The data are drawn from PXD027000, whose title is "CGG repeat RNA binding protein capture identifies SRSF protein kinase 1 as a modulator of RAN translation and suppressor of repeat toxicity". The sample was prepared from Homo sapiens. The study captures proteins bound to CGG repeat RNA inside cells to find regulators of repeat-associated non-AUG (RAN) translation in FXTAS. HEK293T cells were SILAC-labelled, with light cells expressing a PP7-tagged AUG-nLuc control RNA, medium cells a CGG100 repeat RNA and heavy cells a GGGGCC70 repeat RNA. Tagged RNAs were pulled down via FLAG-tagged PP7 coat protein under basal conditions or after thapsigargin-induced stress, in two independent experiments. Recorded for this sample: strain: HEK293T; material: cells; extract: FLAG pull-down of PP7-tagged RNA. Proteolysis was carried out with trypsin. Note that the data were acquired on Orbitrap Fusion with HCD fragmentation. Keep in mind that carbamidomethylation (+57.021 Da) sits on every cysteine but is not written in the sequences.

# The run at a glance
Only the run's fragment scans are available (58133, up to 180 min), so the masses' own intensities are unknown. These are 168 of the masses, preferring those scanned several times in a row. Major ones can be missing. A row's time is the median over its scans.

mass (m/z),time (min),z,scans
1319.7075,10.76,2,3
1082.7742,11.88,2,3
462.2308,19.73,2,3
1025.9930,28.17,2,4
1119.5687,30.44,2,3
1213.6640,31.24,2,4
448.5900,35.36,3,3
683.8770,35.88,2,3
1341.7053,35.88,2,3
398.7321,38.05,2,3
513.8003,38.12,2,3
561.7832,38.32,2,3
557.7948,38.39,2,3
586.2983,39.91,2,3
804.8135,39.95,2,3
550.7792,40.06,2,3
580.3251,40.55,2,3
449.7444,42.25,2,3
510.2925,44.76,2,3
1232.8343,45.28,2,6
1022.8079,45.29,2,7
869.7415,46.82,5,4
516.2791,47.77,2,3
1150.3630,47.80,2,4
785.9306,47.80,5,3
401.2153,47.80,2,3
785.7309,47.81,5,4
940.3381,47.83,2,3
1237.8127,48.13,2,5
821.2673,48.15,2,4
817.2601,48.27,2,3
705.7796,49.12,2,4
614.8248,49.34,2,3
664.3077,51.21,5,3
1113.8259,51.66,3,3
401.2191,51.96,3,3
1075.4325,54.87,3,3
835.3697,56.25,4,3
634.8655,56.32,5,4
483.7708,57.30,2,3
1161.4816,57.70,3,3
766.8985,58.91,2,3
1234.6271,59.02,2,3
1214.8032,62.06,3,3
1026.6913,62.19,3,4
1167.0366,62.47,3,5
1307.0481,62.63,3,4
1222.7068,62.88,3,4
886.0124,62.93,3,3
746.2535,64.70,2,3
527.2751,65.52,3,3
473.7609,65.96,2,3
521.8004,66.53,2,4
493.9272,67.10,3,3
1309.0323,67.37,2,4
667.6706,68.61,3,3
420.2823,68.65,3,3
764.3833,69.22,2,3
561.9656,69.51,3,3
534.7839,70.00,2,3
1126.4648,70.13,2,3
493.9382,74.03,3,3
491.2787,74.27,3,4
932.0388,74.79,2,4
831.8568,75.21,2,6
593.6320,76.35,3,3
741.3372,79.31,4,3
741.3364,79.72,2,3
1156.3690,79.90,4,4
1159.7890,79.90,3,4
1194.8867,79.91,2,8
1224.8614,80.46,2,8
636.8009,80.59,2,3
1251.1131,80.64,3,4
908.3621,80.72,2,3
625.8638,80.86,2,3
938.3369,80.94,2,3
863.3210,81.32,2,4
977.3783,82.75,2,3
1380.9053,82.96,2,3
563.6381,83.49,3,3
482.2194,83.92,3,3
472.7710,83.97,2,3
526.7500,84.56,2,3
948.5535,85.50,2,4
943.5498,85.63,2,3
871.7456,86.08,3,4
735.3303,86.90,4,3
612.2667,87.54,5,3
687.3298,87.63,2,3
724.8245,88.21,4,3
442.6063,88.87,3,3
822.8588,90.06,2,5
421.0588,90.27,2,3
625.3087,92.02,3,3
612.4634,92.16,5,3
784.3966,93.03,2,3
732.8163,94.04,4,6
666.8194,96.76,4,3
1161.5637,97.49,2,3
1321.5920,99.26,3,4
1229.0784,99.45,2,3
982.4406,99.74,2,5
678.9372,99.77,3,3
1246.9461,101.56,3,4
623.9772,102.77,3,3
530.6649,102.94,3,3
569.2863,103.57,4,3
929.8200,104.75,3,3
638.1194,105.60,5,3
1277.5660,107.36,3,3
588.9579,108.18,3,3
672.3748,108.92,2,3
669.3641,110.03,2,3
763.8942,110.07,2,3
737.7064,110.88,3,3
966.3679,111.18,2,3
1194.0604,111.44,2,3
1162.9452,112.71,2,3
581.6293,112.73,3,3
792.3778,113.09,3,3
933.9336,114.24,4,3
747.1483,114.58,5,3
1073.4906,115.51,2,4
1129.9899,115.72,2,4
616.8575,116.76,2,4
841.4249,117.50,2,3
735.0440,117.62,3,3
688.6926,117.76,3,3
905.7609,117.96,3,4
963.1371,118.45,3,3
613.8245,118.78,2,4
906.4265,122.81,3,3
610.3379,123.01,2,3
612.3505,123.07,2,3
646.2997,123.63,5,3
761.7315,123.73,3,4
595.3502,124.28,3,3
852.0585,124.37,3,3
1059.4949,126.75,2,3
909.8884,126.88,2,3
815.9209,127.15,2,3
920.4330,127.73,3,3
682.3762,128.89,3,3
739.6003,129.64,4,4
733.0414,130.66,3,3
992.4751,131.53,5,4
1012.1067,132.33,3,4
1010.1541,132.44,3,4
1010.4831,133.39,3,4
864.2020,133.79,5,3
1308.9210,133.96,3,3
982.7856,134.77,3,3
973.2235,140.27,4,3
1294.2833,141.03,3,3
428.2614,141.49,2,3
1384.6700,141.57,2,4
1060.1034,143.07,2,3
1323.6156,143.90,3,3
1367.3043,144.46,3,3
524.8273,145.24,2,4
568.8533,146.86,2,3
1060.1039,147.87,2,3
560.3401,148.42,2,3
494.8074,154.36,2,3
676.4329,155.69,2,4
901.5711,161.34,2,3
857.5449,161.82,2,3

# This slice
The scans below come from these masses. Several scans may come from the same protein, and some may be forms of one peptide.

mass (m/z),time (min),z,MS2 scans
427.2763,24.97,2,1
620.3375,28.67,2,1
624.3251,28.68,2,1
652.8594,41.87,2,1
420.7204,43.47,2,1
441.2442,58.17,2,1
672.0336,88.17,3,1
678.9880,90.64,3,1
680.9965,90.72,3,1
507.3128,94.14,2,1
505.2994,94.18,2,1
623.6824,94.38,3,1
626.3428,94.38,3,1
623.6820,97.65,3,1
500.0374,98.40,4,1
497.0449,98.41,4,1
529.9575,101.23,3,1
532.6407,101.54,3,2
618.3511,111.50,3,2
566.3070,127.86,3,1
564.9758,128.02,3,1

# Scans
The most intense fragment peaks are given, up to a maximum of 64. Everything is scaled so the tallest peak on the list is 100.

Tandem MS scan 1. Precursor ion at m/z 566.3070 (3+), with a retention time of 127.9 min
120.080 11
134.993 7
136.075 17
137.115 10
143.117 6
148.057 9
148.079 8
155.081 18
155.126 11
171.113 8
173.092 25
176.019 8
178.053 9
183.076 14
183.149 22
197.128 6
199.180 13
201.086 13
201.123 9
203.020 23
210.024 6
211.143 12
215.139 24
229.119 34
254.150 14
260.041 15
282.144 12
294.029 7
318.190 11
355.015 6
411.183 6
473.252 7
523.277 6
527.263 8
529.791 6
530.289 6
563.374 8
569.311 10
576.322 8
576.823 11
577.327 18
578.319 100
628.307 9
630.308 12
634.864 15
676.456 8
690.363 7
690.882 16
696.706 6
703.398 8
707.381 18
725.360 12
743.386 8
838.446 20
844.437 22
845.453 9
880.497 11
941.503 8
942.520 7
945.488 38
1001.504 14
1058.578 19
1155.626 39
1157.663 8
Interpreted peaks: 120.080 is imm. F; 136.075 is imm. Y; 137.115 is y1-H2O; 143.117 is AV-CO internal; 155.126 is y1; 171.113 is AV internal; 173.092 is a2; 183.076 is b2-H2O; 183.149 is LP-CO internal; 197.128 is LT-H2O internal; 201.086 is b2; 201.123 is VE-CO internal; 211.143 is LP internal; 215.139 is LT internal; 229.119 is VE internal; 282.144 is b3-H2O; 318.190 is y2; 411.183 is b4-H2O; 473.252 is y7++; 527.263 is HFEL internal; 529.791 is y8++; 530.289 is y8++ isotope; 569.311 is b10++; 578.319 is y9++; 634.864 is y10++; 690.363 is b12++; 690.882 is y11-NH3++; 707.381 is y5; 725.360 is PLTHFE internal; 844.437 is y6; 945.488 is y7; 1058.578 is y8; 1155.626 is y9
ID: EAVELPLTHFELYK(+8)
Est. probability: 99%

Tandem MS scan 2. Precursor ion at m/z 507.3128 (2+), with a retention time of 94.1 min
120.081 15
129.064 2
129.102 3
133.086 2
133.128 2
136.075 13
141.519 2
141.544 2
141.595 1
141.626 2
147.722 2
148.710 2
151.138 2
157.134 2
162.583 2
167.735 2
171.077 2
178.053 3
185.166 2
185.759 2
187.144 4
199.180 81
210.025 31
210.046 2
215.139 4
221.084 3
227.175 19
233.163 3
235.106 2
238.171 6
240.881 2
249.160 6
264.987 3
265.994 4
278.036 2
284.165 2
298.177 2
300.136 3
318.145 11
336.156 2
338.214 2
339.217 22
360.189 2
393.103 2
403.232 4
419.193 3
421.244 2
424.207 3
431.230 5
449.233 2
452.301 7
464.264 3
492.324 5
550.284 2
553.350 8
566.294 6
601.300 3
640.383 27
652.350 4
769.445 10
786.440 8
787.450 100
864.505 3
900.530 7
Interpreted peaks: 120.081 is imm. F; 133.128 is y1-H2O; 151.138 is y1; 187.144 is TI-CO internal; 199.180 is a2; 215.139 is TI internal; 227.175 is b2; 235.106 is FS internal; 238.171 is y2; 318.145 is FST-H2O internal; 336.156 is FST internal; 339.217 is y3; 452.301 is y4; 553.350 is y5; 640.383 is y6; 769.445 is y7-H2O; 787.450 is y7; 900.530 is y8
ID: LIFSTITSK(+4)
Est. probability: 99%

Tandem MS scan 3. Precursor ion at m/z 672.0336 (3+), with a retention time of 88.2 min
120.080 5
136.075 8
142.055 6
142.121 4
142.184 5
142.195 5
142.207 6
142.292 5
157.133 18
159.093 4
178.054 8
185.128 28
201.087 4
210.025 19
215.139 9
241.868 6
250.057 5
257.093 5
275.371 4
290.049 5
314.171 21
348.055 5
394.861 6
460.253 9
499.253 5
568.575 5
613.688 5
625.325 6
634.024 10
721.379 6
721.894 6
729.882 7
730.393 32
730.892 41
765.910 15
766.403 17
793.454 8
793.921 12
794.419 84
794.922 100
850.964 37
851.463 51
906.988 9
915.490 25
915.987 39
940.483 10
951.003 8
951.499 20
Interpreted peaks: 157.133 is a2; 185.128 is b2; 201.087 is AE internal; 314.171 is b3; 625.325 is y10++; 730.393 is y12++; 730.892 is y12++ isotope; 765.910 is y13++; 766.403 is y6-H2O; 794.419 is y14++; 794.922 is y14++ isotope; 850.964 is b16++; 851.463 is b16++ isotope; 915.490 is b17++; 915.987 is b17++ isotope; 951.003 is y17++
ID: LAEIGAPIQGNR(+10)EELVER(+10)
Est. probability: 99%

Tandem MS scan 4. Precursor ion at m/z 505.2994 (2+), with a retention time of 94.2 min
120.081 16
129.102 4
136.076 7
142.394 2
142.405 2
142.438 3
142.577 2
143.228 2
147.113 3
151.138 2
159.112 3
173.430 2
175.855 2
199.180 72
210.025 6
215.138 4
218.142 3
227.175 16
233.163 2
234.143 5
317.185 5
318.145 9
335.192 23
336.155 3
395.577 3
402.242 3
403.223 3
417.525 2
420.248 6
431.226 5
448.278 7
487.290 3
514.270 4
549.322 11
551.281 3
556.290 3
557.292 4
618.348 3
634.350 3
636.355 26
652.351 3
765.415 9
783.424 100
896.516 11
Against scan 2, this peptide measures about 4.03 Da lighter. The peaks in common include scan 2's b2. Moved by the same mass: that scan's y1 to 147.113, y2 to 234.143, y3 to 335.192, y4 to 448.278, y5 to 549.322.
Interpreted peaks: 120.081 is imm. F; 129.102 is y1-H2O; 147.113 is y1; 199.180 is a2; 215.138 is TI internal; 227.175 is b2; 234.143 is y2; 317.185 is y3-H2O; 318.145 is FST-H2O internal; 335.192 is y3; 336.155 is FST internal; 448.278 is y4; 549.322 is y5; 618.348 is y6-H2O; 636.355 is y6; 765.415 is y7-H2O; 783.424 is y7; 896.516 is y8
ID: LIFSTITSK
Est. probability: 99%

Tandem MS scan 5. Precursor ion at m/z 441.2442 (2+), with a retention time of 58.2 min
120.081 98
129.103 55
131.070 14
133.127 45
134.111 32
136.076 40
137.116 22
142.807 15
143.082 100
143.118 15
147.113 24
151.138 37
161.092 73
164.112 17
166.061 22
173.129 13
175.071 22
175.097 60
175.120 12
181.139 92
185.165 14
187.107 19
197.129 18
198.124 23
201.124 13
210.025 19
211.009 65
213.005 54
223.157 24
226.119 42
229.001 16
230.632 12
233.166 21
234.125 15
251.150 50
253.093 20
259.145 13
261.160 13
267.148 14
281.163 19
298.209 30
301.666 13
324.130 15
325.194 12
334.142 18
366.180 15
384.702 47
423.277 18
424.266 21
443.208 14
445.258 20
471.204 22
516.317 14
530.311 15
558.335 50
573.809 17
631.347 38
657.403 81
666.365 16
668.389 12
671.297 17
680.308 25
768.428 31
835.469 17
Interpreted peaks: 120.081 is imm. F; 133.127 is y1-H2O; 134.111 is y1-NH3; 151.138 is y1; 223.157 is a2; 251.150 is b2; 298.209 is y2; 324.130 is HDA internal; 334.142 is DAF internal; 366.180 is b3; 384.702 is y6++; 471.204 is HDAF internal; 516.317 is y4; 631.347 is y5
ID: LHDAFFK(+4)
Est. probability: 99%

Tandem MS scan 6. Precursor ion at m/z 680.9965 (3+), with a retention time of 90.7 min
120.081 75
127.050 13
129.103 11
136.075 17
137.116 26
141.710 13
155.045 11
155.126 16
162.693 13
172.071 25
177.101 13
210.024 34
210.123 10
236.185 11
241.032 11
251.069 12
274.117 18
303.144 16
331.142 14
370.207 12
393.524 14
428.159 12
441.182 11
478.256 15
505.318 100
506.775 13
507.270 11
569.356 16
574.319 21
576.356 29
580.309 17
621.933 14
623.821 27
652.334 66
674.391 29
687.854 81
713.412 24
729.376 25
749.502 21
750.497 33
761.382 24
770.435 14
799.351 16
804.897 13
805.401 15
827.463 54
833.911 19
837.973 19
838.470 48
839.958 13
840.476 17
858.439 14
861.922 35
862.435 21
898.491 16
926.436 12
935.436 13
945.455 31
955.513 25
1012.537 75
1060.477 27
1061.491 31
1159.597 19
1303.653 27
Interpreted peaks: 120.081 is imm. F; 155.045 is b2-NH3; 172.071 is b2; 478.256 is y11++; 505.318 is y5; 506.775 is y12++; 576.356 is y6; 580.309 is y13++; 623.821 is y14++; 652.334 is y15++; 687.854 is y16++; 713.412 is y7; 761.382 is y17++; 770.435 is y8; 804.897 is y18++; 805.401 is y18++ isotope; 827.463 is y9; 861.922 is y20++; 898.491 is y10; 955.513 is y11; 1012.537 is y12; 1159.597 is y13; 1303.653 is y15
ID: GNFGGSFAGSFGGAGGHAPGVAR(+6)
Est. probability: 99%

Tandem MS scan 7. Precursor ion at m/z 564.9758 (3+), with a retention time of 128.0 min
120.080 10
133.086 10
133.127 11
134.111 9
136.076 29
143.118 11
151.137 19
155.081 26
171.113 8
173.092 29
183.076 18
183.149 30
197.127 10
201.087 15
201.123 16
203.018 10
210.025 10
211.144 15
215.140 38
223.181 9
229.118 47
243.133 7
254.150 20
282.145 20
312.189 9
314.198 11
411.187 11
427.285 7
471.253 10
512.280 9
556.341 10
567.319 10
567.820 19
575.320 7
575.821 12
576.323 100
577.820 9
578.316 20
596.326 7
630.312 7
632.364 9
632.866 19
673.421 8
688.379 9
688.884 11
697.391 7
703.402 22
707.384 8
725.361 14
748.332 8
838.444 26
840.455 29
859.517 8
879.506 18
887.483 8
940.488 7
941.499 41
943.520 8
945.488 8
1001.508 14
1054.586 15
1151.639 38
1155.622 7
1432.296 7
Relative to scan 1, this peptide measures about 3.99 Da lighter. Recurring here: scan 1's b2. Moved by the same mass: that scan's y1 to 151.137, y2 to 314.198, y5 to 703.402, y6 to 840.455, y7 to 941.499.
Interpreted peaks: 120.080 is imm. F; 133.127 is y1-H2O; 134.111 is y1-NH3; 136.076 is imm. Y; 143.118 is AV-CO internal; 151.137 is y1; 171.113 is AV internal; 173.092 is a2; 183.076 is b2-H2O; 183.149 is LP-CO internal; 197.127 is LT-H2O internal; 201.087 is b2; 201.123 is VE-CO internal; 211.144 is LP internal; 215.140 is LT internal; 229.118 is VE internal; 243.133 is EL internal; 282.145 is b3-H2O; 312.189 is PLT internal; 314.198 is y2; 411.187 is b4-H2O; 427.285 is y3; 471.253 is y7++; 567.319 is y9-H2O++; 576.323 is y9++; 632.866 is y10++; 688.379 is y11-H2O++; 688.884 is y11-H2O++ isotope; 697.391 is y11++; 703.402 is y5; 725.361 is PLTHFE internal; 840.455 is y6; 941.499 is y7; 1054.586 is y8; 1151.639 is y9
ID: EAVELPLTHFELYK(+4)
Est. probability: 99%

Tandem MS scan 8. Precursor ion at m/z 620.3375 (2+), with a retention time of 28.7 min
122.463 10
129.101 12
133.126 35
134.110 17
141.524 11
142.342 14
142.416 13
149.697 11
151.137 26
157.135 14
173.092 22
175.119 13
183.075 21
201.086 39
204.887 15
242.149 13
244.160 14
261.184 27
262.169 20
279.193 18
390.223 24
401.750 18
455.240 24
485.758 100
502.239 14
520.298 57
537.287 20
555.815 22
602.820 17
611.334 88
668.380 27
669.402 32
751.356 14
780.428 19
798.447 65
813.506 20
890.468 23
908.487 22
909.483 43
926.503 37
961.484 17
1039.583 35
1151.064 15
Interpreted peaks: 133.126 is y1-H2O; 134.110 is y1-NH3; 151.137 is y1; 173.092 is a2; 183.075 is b2-H2O; 201.086 is b2; 242.149 is LQ internal; 261.184 is y2-H2O; 262.169 is y2-NH3; 279.193 is y2; 390.223 is y3-H2O; 455.240 is y7-NH3++; 520.298 is y8++; 537.287 is y4; 555.815 is y9++; 611.334 is parent-H2O++; 669.402 is y5; 780.428 is y6-H2O; 798.447 is y6; 908.487 is y7-H2O; 909.483 is y7-NH3; 926.503 is y7; 961.484 is b8; 1039.583 is y8
ID: EALQEK(+4)EEQK(+4)
Est. probability: 99%

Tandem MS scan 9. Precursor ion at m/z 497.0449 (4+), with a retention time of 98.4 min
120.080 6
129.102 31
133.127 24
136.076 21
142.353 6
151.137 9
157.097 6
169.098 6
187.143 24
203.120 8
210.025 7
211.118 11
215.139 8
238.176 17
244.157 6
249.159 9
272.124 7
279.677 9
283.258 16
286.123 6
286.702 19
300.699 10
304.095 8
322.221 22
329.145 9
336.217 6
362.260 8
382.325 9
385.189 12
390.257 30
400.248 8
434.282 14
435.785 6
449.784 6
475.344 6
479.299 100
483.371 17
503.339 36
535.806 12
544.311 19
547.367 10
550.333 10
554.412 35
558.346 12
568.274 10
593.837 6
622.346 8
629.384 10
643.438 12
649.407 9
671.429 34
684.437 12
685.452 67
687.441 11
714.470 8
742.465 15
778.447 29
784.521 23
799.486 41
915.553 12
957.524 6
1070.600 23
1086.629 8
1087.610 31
Interpreted peaks: 129.102 is GV-CO internal; 133.127 is y1-H2O; 151.137 is y1; 157.097 is GV internal; 169.098 is PA internal; 272.124 is VGD internal; 283.258 is y2; 300.699 is b5++; 304.095 is GDM internal; 329.145 is GVGD internal; 336.217 is b6++; 362.260 is a3; 382.325 is y3; 390.257 is b3; 400.248 is b8++; 449.784 is b9++; 475.344 is a4; 483.371 is y4; 503.339 is b4; 535.806 is b11++; 544.311 is y10++; 554.412 is y5; 593.837 is y11++; 622.346 is y12++; 643.438 is a6; 671.429 is b6; 685.452 is y6; 714.470 is a7; 742.465 is b7; 784.521 is y7; 799.486 is b8; 915.553 is y8; 1070.600 is b11; 1087.610 is y10
ID: LNR(+6)LPAAGVGDMVMATVK(+4)K(+4)
Est. probability: 99%

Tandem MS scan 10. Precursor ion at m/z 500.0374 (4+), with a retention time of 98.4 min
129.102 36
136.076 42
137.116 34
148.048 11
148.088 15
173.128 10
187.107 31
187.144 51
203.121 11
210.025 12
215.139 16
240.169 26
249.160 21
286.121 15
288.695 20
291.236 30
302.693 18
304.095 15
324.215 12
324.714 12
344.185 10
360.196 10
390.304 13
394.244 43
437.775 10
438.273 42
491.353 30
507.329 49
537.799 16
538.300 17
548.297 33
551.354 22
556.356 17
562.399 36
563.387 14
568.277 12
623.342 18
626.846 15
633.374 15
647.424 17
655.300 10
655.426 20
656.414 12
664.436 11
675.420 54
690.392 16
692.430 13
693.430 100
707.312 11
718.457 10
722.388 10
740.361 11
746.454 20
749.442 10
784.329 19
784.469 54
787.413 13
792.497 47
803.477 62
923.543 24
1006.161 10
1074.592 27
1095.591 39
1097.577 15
Interpreted peaks: 137.116 is y1-H2O; 187.144 is y3-NH3++; 291.236 is y2; 302.693 is b5++; 304.095 is GDM internal; 390.304 is y3; 394.244 is b3; 491.353 is y4; 507.329 is b4; 537.799 is b11++; 538.300 is b11++ isotope; 548.297 is y10++; 647.424 is a6; 675.420 is b6; 693.430 is y6; 718.457 is a7; 746.454 is b7; 792.497 is y7; 803.477 is b8; 923.543 is y8; 1074.592 is b11; 1095.591 is y10
ID: LNR(+10)LPAAGVGDMVMATVK(+8)K(+8)
Est. probability: 99%

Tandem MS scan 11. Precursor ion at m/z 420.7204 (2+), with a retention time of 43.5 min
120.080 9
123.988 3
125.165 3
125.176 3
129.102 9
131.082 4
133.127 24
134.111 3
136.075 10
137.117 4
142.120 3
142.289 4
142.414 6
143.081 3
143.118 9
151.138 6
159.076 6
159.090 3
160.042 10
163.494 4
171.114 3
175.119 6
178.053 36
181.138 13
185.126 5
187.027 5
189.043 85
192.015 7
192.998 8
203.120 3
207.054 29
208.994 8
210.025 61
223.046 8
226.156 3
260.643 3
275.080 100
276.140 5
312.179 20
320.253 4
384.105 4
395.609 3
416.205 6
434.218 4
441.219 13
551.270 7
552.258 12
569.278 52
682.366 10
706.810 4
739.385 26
Interpreted peaks: 131.082 is a2; 159.076 is b2; 181.138 is y1; 276.140 is y4-H2O++; 312.179 is y2; 441.219 is y3; 551.270 is y4-H2O; 552.258 is y4-NH3; 569.278 is y4; 682.366 is y5; 739.385 is y6
ID: TGIQEMR(+6)
Est. probability: 99%

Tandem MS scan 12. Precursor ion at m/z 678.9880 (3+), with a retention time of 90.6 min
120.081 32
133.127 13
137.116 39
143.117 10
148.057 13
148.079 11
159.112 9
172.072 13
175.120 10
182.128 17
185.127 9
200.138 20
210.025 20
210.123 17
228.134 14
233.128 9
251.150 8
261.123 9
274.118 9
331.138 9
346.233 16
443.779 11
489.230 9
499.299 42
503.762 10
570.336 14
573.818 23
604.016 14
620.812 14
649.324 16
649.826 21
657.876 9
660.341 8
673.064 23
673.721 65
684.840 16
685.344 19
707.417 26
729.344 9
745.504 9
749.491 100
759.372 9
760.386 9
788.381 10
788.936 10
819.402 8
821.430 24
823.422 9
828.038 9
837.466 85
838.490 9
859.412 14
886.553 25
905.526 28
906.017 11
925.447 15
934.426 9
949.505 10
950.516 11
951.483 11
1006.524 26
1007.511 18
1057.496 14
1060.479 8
Against scan 6, this peptide measures about 6.03 Da lighter. Recurring here: scan 6's b2. Moved by the same mass: scan 6's y5 to 499.299, y6 to 570.336, y9 to 821.430, y11 to 949.505, y12 to 1006.524.
Interpreted peaks: 120.081 is imm. F; 172.072 is b2; 175.120 is y1; 499.299 is y5; 503.762 is y12++; 570.336 is y6; 620.812 is y14++; 649.324 is y15++; 649.826 is y15++ isotope; 684.840 is y16++; 685.344 is y16++ isotope; 821.430 is y9; 949.505 is y11; 950.516 is y11 isotope; 1006.524 is y12
ID: GNFGGSFAGSFGGAGGHAPGVAR
Est. probability: 90%

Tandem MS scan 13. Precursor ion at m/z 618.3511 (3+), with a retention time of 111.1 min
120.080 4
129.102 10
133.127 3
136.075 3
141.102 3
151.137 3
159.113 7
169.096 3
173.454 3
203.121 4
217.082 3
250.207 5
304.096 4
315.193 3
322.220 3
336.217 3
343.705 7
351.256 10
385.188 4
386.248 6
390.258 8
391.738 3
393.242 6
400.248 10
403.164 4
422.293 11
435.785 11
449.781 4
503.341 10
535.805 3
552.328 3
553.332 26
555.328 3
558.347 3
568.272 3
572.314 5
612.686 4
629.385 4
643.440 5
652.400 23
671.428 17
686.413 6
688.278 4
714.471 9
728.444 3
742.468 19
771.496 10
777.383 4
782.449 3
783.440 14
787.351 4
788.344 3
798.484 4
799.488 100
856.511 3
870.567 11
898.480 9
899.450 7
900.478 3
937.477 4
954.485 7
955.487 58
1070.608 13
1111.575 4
Compared with scan 9, this peptide measures about 132.12 Da lighter. The peaks in common include that scan's b6++, b7, b8, b8++, b9++, b11, b11++ and y1. Moved by the same mass: that scan's y3 to 250.207 (y2 here), y4 to 351.256 (y3 here), y5 to 422.293 (y4 here), y6 to 553.332 (y5 here), y7 to 652.400 (y6 here).
Interpreted peaks: 133.127 is y1-H2O; 141.102 is PA-CO internal; 151.137 is y1; 169.096 is PA internal; 250.207 is y2; 304.096 is GDM internal; 336.217 is b6++; 351.256 is y3; 390.258 is b3; 391.738 is b8-NH3++; 400.248 is b8++; 403.164 is VGDM internal; 422.293 is y4; 449.781 is b9++; 503.341 is b4; 535.805 is b11++; 553.332 is y5; 612.686 is parent-NH3+++; 652.400 is y6; 671.428 is b6; 714.471 is a7; 742.468 is b7; 771.496 is a8; 782.449 is b8-NH3; 783.440 is y7; 799.488 is b8; 898.480 is y8; 937.477 is y9-H2O; 955.487 is y9; 1070.608 is b11; 1111.575 is y11
ID: LNR(+6)LPAAGVGDMVMATVK(+4)
Est. probability: 99%

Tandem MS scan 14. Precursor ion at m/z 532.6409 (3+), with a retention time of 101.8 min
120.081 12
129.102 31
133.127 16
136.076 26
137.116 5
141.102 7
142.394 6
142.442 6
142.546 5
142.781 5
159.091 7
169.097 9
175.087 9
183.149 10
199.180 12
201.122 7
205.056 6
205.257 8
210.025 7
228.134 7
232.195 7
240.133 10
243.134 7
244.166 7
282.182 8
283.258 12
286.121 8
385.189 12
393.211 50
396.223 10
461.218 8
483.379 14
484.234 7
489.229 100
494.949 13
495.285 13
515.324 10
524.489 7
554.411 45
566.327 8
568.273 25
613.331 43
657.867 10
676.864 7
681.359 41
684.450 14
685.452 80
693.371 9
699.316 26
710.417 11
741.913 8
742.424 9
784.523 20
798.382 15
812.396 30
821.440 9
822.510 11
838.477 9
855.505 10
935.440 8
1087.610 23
Against scan 9, this peptide measures about 389.25 Da lighter. Recurring here: that scan's y2, y4, y5, y6, y7 and y10. Moved by the same mass: scan 9's b6 to 282.182 (b3 here), b11 to 681.359 (b8 here).
Interpreted peaks: 133.127 is y1-H2O; 183.149 is a2; 228.134 is AGV internal; 240.133 is PAA internal; 282.182 is b3; 283.258 is y2; 396.223 is PAAGV internal; 483.379 is y4; 494.949 is y15+++; 495.285 is y15+++ isotope; 554.411 is y5; 566.327 is b7; 657.867 is y13++; 681.359 is b8; 685.452 is y6; 741.913 is y15++; 784.523 is y7; 812.396 is b9; 1087.610 is y10
ID: LPAAGVGDMVMATVK(+4)K(+4)
Est. probability: 99%

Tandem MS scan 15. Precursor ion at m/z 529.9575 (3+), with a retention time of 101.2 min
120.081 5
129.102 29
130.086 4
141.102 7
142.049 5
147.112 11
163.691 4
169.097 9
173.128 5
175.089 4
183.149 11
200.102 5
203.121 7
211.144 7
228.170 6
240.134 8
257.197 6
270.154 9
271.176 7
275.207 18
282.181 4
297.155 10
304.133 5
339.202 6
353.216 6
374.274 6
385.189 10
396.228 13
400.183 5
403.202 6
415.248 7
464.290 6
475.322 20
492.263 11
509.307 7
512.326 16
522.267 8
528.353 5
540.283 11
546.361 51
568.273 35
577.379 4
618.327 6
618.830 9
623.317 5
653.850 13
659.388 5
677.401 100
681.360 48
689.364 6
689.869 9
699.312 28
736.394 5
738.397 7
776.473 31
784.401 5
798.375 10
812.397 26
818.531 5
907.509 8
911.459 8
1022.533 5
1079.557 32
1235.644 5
Compared with scan 14, the neutral mass is about 8.05 Da lighter. The peaks in common include that scan's b3, b8 and b9. Shifted by that mass: scan 14's y2 to 275.207, y4 to 475.322, y5 to 546.361, y6 to 677.401, y7 to 776.473.
Interpreted peaks: 129.102 is y1-H2O; 130.086 is y1-NH3; 141.102 is PA-CO internal; 147.112 is y1; 169.097 is PA internal; 183.149 is a2; 200.102 is AAG internal; 211.144 is b2; 228.170 is VK internal; 240.134 is PAA internal; 257.197 is y2-H2O; 275.207 is y2; 282.181 is b3; 297.155 is PAAG internal; 304.133 is MAT internal; 339.202 is y6++; 353.216 is b4; 374.274 is y3; 403.202 is VMAT internal; 475.322 is y4; 492.263 is y15+++; 509.307 is b6; 528.353 is y5-H2O; 540.283 is y10++; 546.361 is y5; 618.327 is y12++; 618.830 is y12++ isotope; 653.850 is y13++; 659.388 is y6-H2O; 677.401 is y6; 681.360 is b8; 689.364 is y14++; 689.869 is y14++ isotope; 776.473 is y7; 784.401 is a9; 812.397 is b9; 907.509 is y8; 911.459 is b10; 1022.533 is y9; 1079.557 is y10; 1235.644 is y12
ID: LPAAGVGDMVMATVKK
Est. probability: 99%

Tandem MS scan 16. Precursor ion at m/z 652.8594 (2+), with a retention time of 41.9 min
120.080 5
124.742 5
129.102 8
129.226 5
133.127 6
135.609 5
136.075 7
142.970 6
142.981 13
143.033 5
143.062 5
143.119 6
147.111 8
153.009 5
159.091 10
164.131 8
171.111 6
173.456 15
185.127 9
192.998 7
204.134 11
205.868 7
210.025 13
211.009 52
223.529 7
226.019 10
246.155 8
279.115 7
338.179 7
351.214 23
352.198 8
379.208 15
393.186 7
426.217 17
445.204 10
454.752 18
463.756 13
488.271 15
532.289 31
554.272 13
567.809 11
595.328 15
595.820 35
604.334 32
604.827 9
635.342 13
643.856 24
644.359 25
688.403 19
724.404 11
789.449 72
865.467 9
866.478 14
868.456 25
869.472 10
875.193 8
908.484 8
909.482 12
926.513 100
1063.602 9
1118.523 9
Interpreted peaks: 120.080 is imm. F; 143.119 is a2; 171.111 is b2; 185.127 is y1; 351.214 is a4; 379.208 is b4; 454.752 is y8-H2O++; 463.756 is y8++; 532.289 is y9++; 567.809 is y10++; 643.856 is parent-H2O++; 644.359 is parent-H2O++ isotope; 688.403 is y6; 789.449 is y7; 908.484 is y8-H2O; 909.482 is y8-NH3; 926.513 is y8
ID: AVAHHTTAAFIR(+10)
Est. probability: 99%

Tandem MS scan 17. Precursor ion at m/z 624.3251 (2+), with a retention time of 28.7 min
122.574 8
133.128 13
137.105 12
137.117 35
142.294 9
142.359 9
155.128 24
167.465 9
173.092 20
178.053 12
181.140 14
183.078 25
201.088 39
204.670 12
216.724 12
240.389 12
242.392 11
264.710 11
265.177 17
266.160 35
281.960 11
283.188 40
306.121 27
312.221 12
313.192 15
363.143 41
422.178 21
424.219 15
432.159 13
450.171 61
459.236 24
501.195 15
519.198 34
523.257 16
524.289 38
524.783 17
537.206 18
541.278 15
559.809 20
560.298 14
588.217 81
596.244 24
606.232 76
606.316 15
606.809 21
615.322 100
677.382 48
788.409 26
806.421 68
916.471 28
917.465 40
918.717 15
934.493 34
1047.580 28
Against scan 8, the neutral mass is about 7.98 Da heavier. Recurring here: that scan's b2. Shifted by that mass, divided by the ion's charge: that scan's y5 to 677.382, y6 to 806.421, y7 to 934.493, y8 to 1047.580, y8++ to 524.289.
Interpreted peaks: 137.117 is y1-H2O; 155.128 is y1; 173.092 is a2; 183.078 is b2-H2O; 201.088 is b2; 265.177 is y2-H2O; 266.160 is y2-NH3; 283.188 is y2; 424.219 is b4-H2O; 459.236 is y7-NH3++; 523.257 is y4-H2O; 524.289 is y8++; 541.278 is y4; 559.809 is y9++; 615.322 is parent-H2O++; 677.382 is y5; 788.409 is y6-H2O; 806.421 is y6; 916.471 is y7-H2O; 917.465 is y7-NH3; 934.493 is y7; 1047.580 is y8
ID: EALQEK(+8)EEQK(+8)
Est. probability: 99%

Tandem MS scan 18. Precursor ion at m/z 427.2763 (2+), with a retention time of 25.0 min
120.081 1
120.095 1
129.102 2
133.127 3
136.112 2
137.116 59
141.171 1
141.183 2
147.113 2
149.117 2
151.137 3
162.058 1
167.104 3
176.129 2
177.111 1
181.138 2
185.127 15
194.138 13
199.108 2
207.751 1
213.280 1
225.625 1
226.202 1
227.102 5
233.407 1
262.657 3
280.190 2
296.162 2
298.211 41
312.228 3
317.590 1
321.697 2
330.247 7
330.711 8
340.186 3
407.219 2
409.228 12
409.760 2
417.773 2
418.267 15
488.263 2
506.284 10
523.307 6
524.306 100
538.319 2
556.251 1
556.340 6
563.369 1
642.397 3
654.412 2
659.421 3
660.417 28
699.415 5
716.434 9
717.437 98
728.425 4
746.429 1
Interpreted peaks: 176.129 is b2-H2O; 177.111 is b2-NH3; 185.127 is y1; 194.138 is b2; 199.108 is PE-CO internal; 227.102 is PE internal; 262.657 is y4++; 298.211 is y2; 330.247 is b3; 330.711 is y5++; 340.186 is PEL internal; 418.267 is parent-H2O++; 524.306 is y4; 556.340 is b5; 660.417 is y5; 717.437 is y6
ID: K(+8)GK(+8)PELR(+10)
Est. probability: 98%

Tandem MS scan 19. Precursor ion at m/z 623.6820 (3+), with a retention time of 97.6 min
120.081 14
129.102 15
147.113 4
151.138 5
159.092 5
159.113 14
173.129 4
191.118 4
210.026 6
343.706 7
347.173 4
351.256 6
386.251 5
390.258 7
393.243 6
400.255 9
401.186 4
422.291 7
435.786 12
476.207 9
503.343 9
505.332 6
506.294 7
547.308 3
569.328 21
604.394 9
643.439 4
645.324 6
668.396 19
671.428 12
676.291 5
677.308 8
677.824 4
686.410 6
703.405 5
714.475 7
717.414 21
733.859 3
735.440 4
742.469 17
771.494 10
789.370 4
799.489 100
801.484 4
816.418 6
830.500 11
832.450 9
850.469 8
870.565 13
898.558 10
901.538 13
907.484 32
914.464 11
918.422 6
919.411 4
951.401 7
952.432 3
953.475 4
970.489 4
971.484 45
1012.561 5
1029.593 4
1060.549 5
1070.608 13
Relative to scan 13, this peptide measures about 15.99 Da heavier. Shared peaks include scan 13's b4, b6, b7, b8, b11, y1, y3 and y4. Shifted by that mass: that scan's y5 to 569.328, y6 to 668.396, y8 to 914.464, y9 to 971.484.
Interpreted peaks: 151.138 is y1; 351.256 is y3; 390.258 is b3; 422.291 is y4; 503.343 is b4; 505.332 is y5-CH4SO; 569.328 is y5; 604.394 is y6-CH4SO; 643.439 is a6; 668.396 is y6; 671.428 is b6; 714.475 is a7; 735.440 is y7-CH4SO; 742.469 is b7; 771.494 is a8; 799.489 is b8; 850.469 is y8-CH4SO; 870.565 is a9; 898.558 is b9; 907.484 is y9-CH4SO; 914.464 is y8; 953.475 is y9-H2O; 971.484 is y9; 1070.608 is b11
ID: LNR(+6)LPAAGVGDMVM(ox)ATVK(+4)
Est. probability: 99%

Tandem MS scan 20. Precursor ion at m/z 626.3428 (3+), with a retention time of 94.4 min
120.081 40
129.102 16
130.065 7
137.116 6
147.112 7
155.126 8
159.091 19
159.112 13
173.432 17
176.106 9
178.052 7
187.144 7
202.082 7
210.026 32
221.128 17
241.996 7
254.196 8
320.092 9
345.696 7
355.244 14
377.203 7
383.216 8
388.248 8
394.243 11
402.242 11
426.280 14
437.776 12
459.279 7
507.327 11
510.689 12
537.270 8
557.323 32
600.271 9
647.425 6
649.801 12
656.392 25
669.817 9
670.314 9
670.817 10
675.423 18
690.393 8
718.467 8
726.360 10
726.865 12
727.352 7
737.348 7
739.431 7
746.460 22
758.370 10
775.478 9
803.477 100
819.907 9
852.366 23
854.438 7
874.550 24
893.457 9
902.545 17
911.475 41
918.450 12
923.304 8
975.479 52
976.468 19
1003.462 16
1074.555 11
Against scan 10, this peptide measures about 120.11 Da lighter. Recurring here: scan 10's b3, b4, b6, b7 and b8. Moved by the same mass: scan 10's y10 to 975.479 (y9 here).
Interpreted peaks: 137.116 is y1-H2O; 155.126 is y1; 254.196 is y2; 320.092 is GDM(ox) internal; 355.244 is y3; 394.243 is b3; 402.242 is b8++; 426.280 is y4; 507.327 is b4; 557.323 is y5; 647.425 is a6; 656.392 is y6; 675.423 is b6; 726.360 is b14++; 726.865 is b14++ isotope; 739.431 is y7-CH4SO; 746.460 is b7; 775.478 is a8; 803.477 is b8; 874.550 is a9; 902.545 is b9; 911.475 is y9-CH4SO; 918.450 is y8; 975.479 is y9; 1074.555 is y10
ID: LNR(+10)LPAAGVGDM(ox)VMATVK(+8)
Est. probability: 99%

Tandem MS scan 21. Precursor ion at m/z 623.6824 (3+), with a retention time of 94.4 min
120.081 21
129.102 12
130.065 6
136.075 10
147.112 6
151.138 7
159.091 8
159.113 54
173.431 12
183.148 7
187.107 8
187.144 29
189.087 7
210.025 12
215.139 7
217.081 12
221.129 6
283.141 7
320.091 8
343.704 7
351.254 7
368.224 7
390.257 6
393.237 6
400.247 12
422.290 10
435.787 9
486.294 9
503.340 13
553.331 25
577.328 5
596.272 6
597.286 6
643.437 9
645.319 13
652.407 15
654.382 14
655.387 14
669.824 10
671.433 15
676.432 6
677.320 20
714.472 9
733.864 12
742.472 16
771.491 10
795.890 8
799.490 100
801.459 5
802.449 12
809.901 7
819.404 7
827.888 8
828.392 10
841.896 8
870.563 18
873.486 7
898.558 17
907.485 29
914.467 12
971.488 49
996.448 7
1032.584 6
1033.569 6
The same precursor as scan 19, but 3 min earlier. A modification may sit on another residue here, which would move the fragments between the two sites. Shared peaks include scan 19's b7, b8, b9, y1, y3, y4, y8 and y9.
Interpreted peaks: 151.138 is y1; 320.091 is GDM(ox) internal; 351.254 is y3; 390.257 is b3; 400.247 is b8++; 422.290 is y4; 503.340 is b4; 553.331 is y5; 643.437 is a6; 652.407 is y6; 671.433 is b6; 714.472 is a7; 742.472 is b7; 771.491 is a8; 799.490 is b8; 870.563 is a9; 898.558 is b9; 907.485 is y9-CH4SO; 914.467 is y8; 971.488 is y9
ID: LNR(+6)LPAAGVGDM(ox)VMATVK(+4)
Est. probability: 98%

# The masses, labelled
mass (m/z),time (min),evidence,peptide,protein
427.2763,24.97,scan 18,K(+8)GK(+8)PELR(+10),RPL23
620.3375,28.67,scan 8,EALQEK(+4)EEQK(+4),SF3B2
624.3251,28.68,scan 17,EALQEK(+8)EEQK(+8),SF3B2
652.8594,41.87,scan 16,AVAHHTTAAFIR(+10),PSMC4
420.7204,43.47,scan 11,TGIQEMR(+6),SF3B2
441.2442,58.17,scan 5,LHDAFFK(+4),SF3B2
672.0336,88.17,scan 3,LAEIGAPIQGNR(+10)EELVER(+10),SF3B2
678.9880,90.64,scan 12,GNFGGSFAGSFGGAGGHAPGVAR,HNRNPM
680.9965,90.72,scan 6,GNFGGSFAGSFGGAGGHAPGVAR(+6),HNRNPM
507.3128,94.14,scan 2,LIFSTITSK(+4),PSMC4
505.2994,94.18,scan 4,LIFSTITSK,PSMC4
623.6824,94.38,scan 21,LNR(+6)LPAAGVGDM(ox)VMATVK(+4),RPL23
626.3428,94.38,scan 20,LNR(+10)LPAAGVGDM(ox)VMATVK(+8),RPL23
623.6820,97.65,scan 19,LNR(+6)LPAAGVGDMVM(ox)ATVK(+4),RPL23
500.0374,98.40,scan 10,LNR(+10)LPAAGVGDMVMATVK(+8)K(+8),RPL23
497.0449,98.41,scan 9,LNR(+6)LPAAGVGDMVMATVK(+4)K(+4),RPL23
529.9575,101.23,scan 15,LPAAGVGDMVMATVKK,RPL23
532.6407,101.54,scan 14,LPAAGVGDMVMATVK(+4)K(+4),RPL23
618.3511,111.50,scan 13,LNR(+6)LPAAGVGDMVMATVK(+4),RPL23
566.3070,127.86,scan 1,EAVELPLTHFELYK(+8),PSMC4
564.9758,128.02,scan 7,EAVELPLTHFELYK(+4),PSMC4

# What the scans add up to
- Scans 1, 2, 4, 7 and 16: 3 peptides of 26S proteasome regulatory subunit 6B (PSMC4, P43686). These scans cover residues 179-192, 218-229 and 343-351 of its 418 residues.
- Scans 3, 5, 8, 11 and 17: 4 peptides of Splicing factor 3B subunit 2 (SF3B2, Q13435). These scans cover residues 36-53, 531-547 and 571-577 of its 895 residues.
- Scans 9, 10, 13, 14, 15, 18, 19, 20 and 21: 4 peptides of Large ribosomal subunit protein uL14 (RPL23, P62829). These scans cover residues 49-73 of its 140 residues.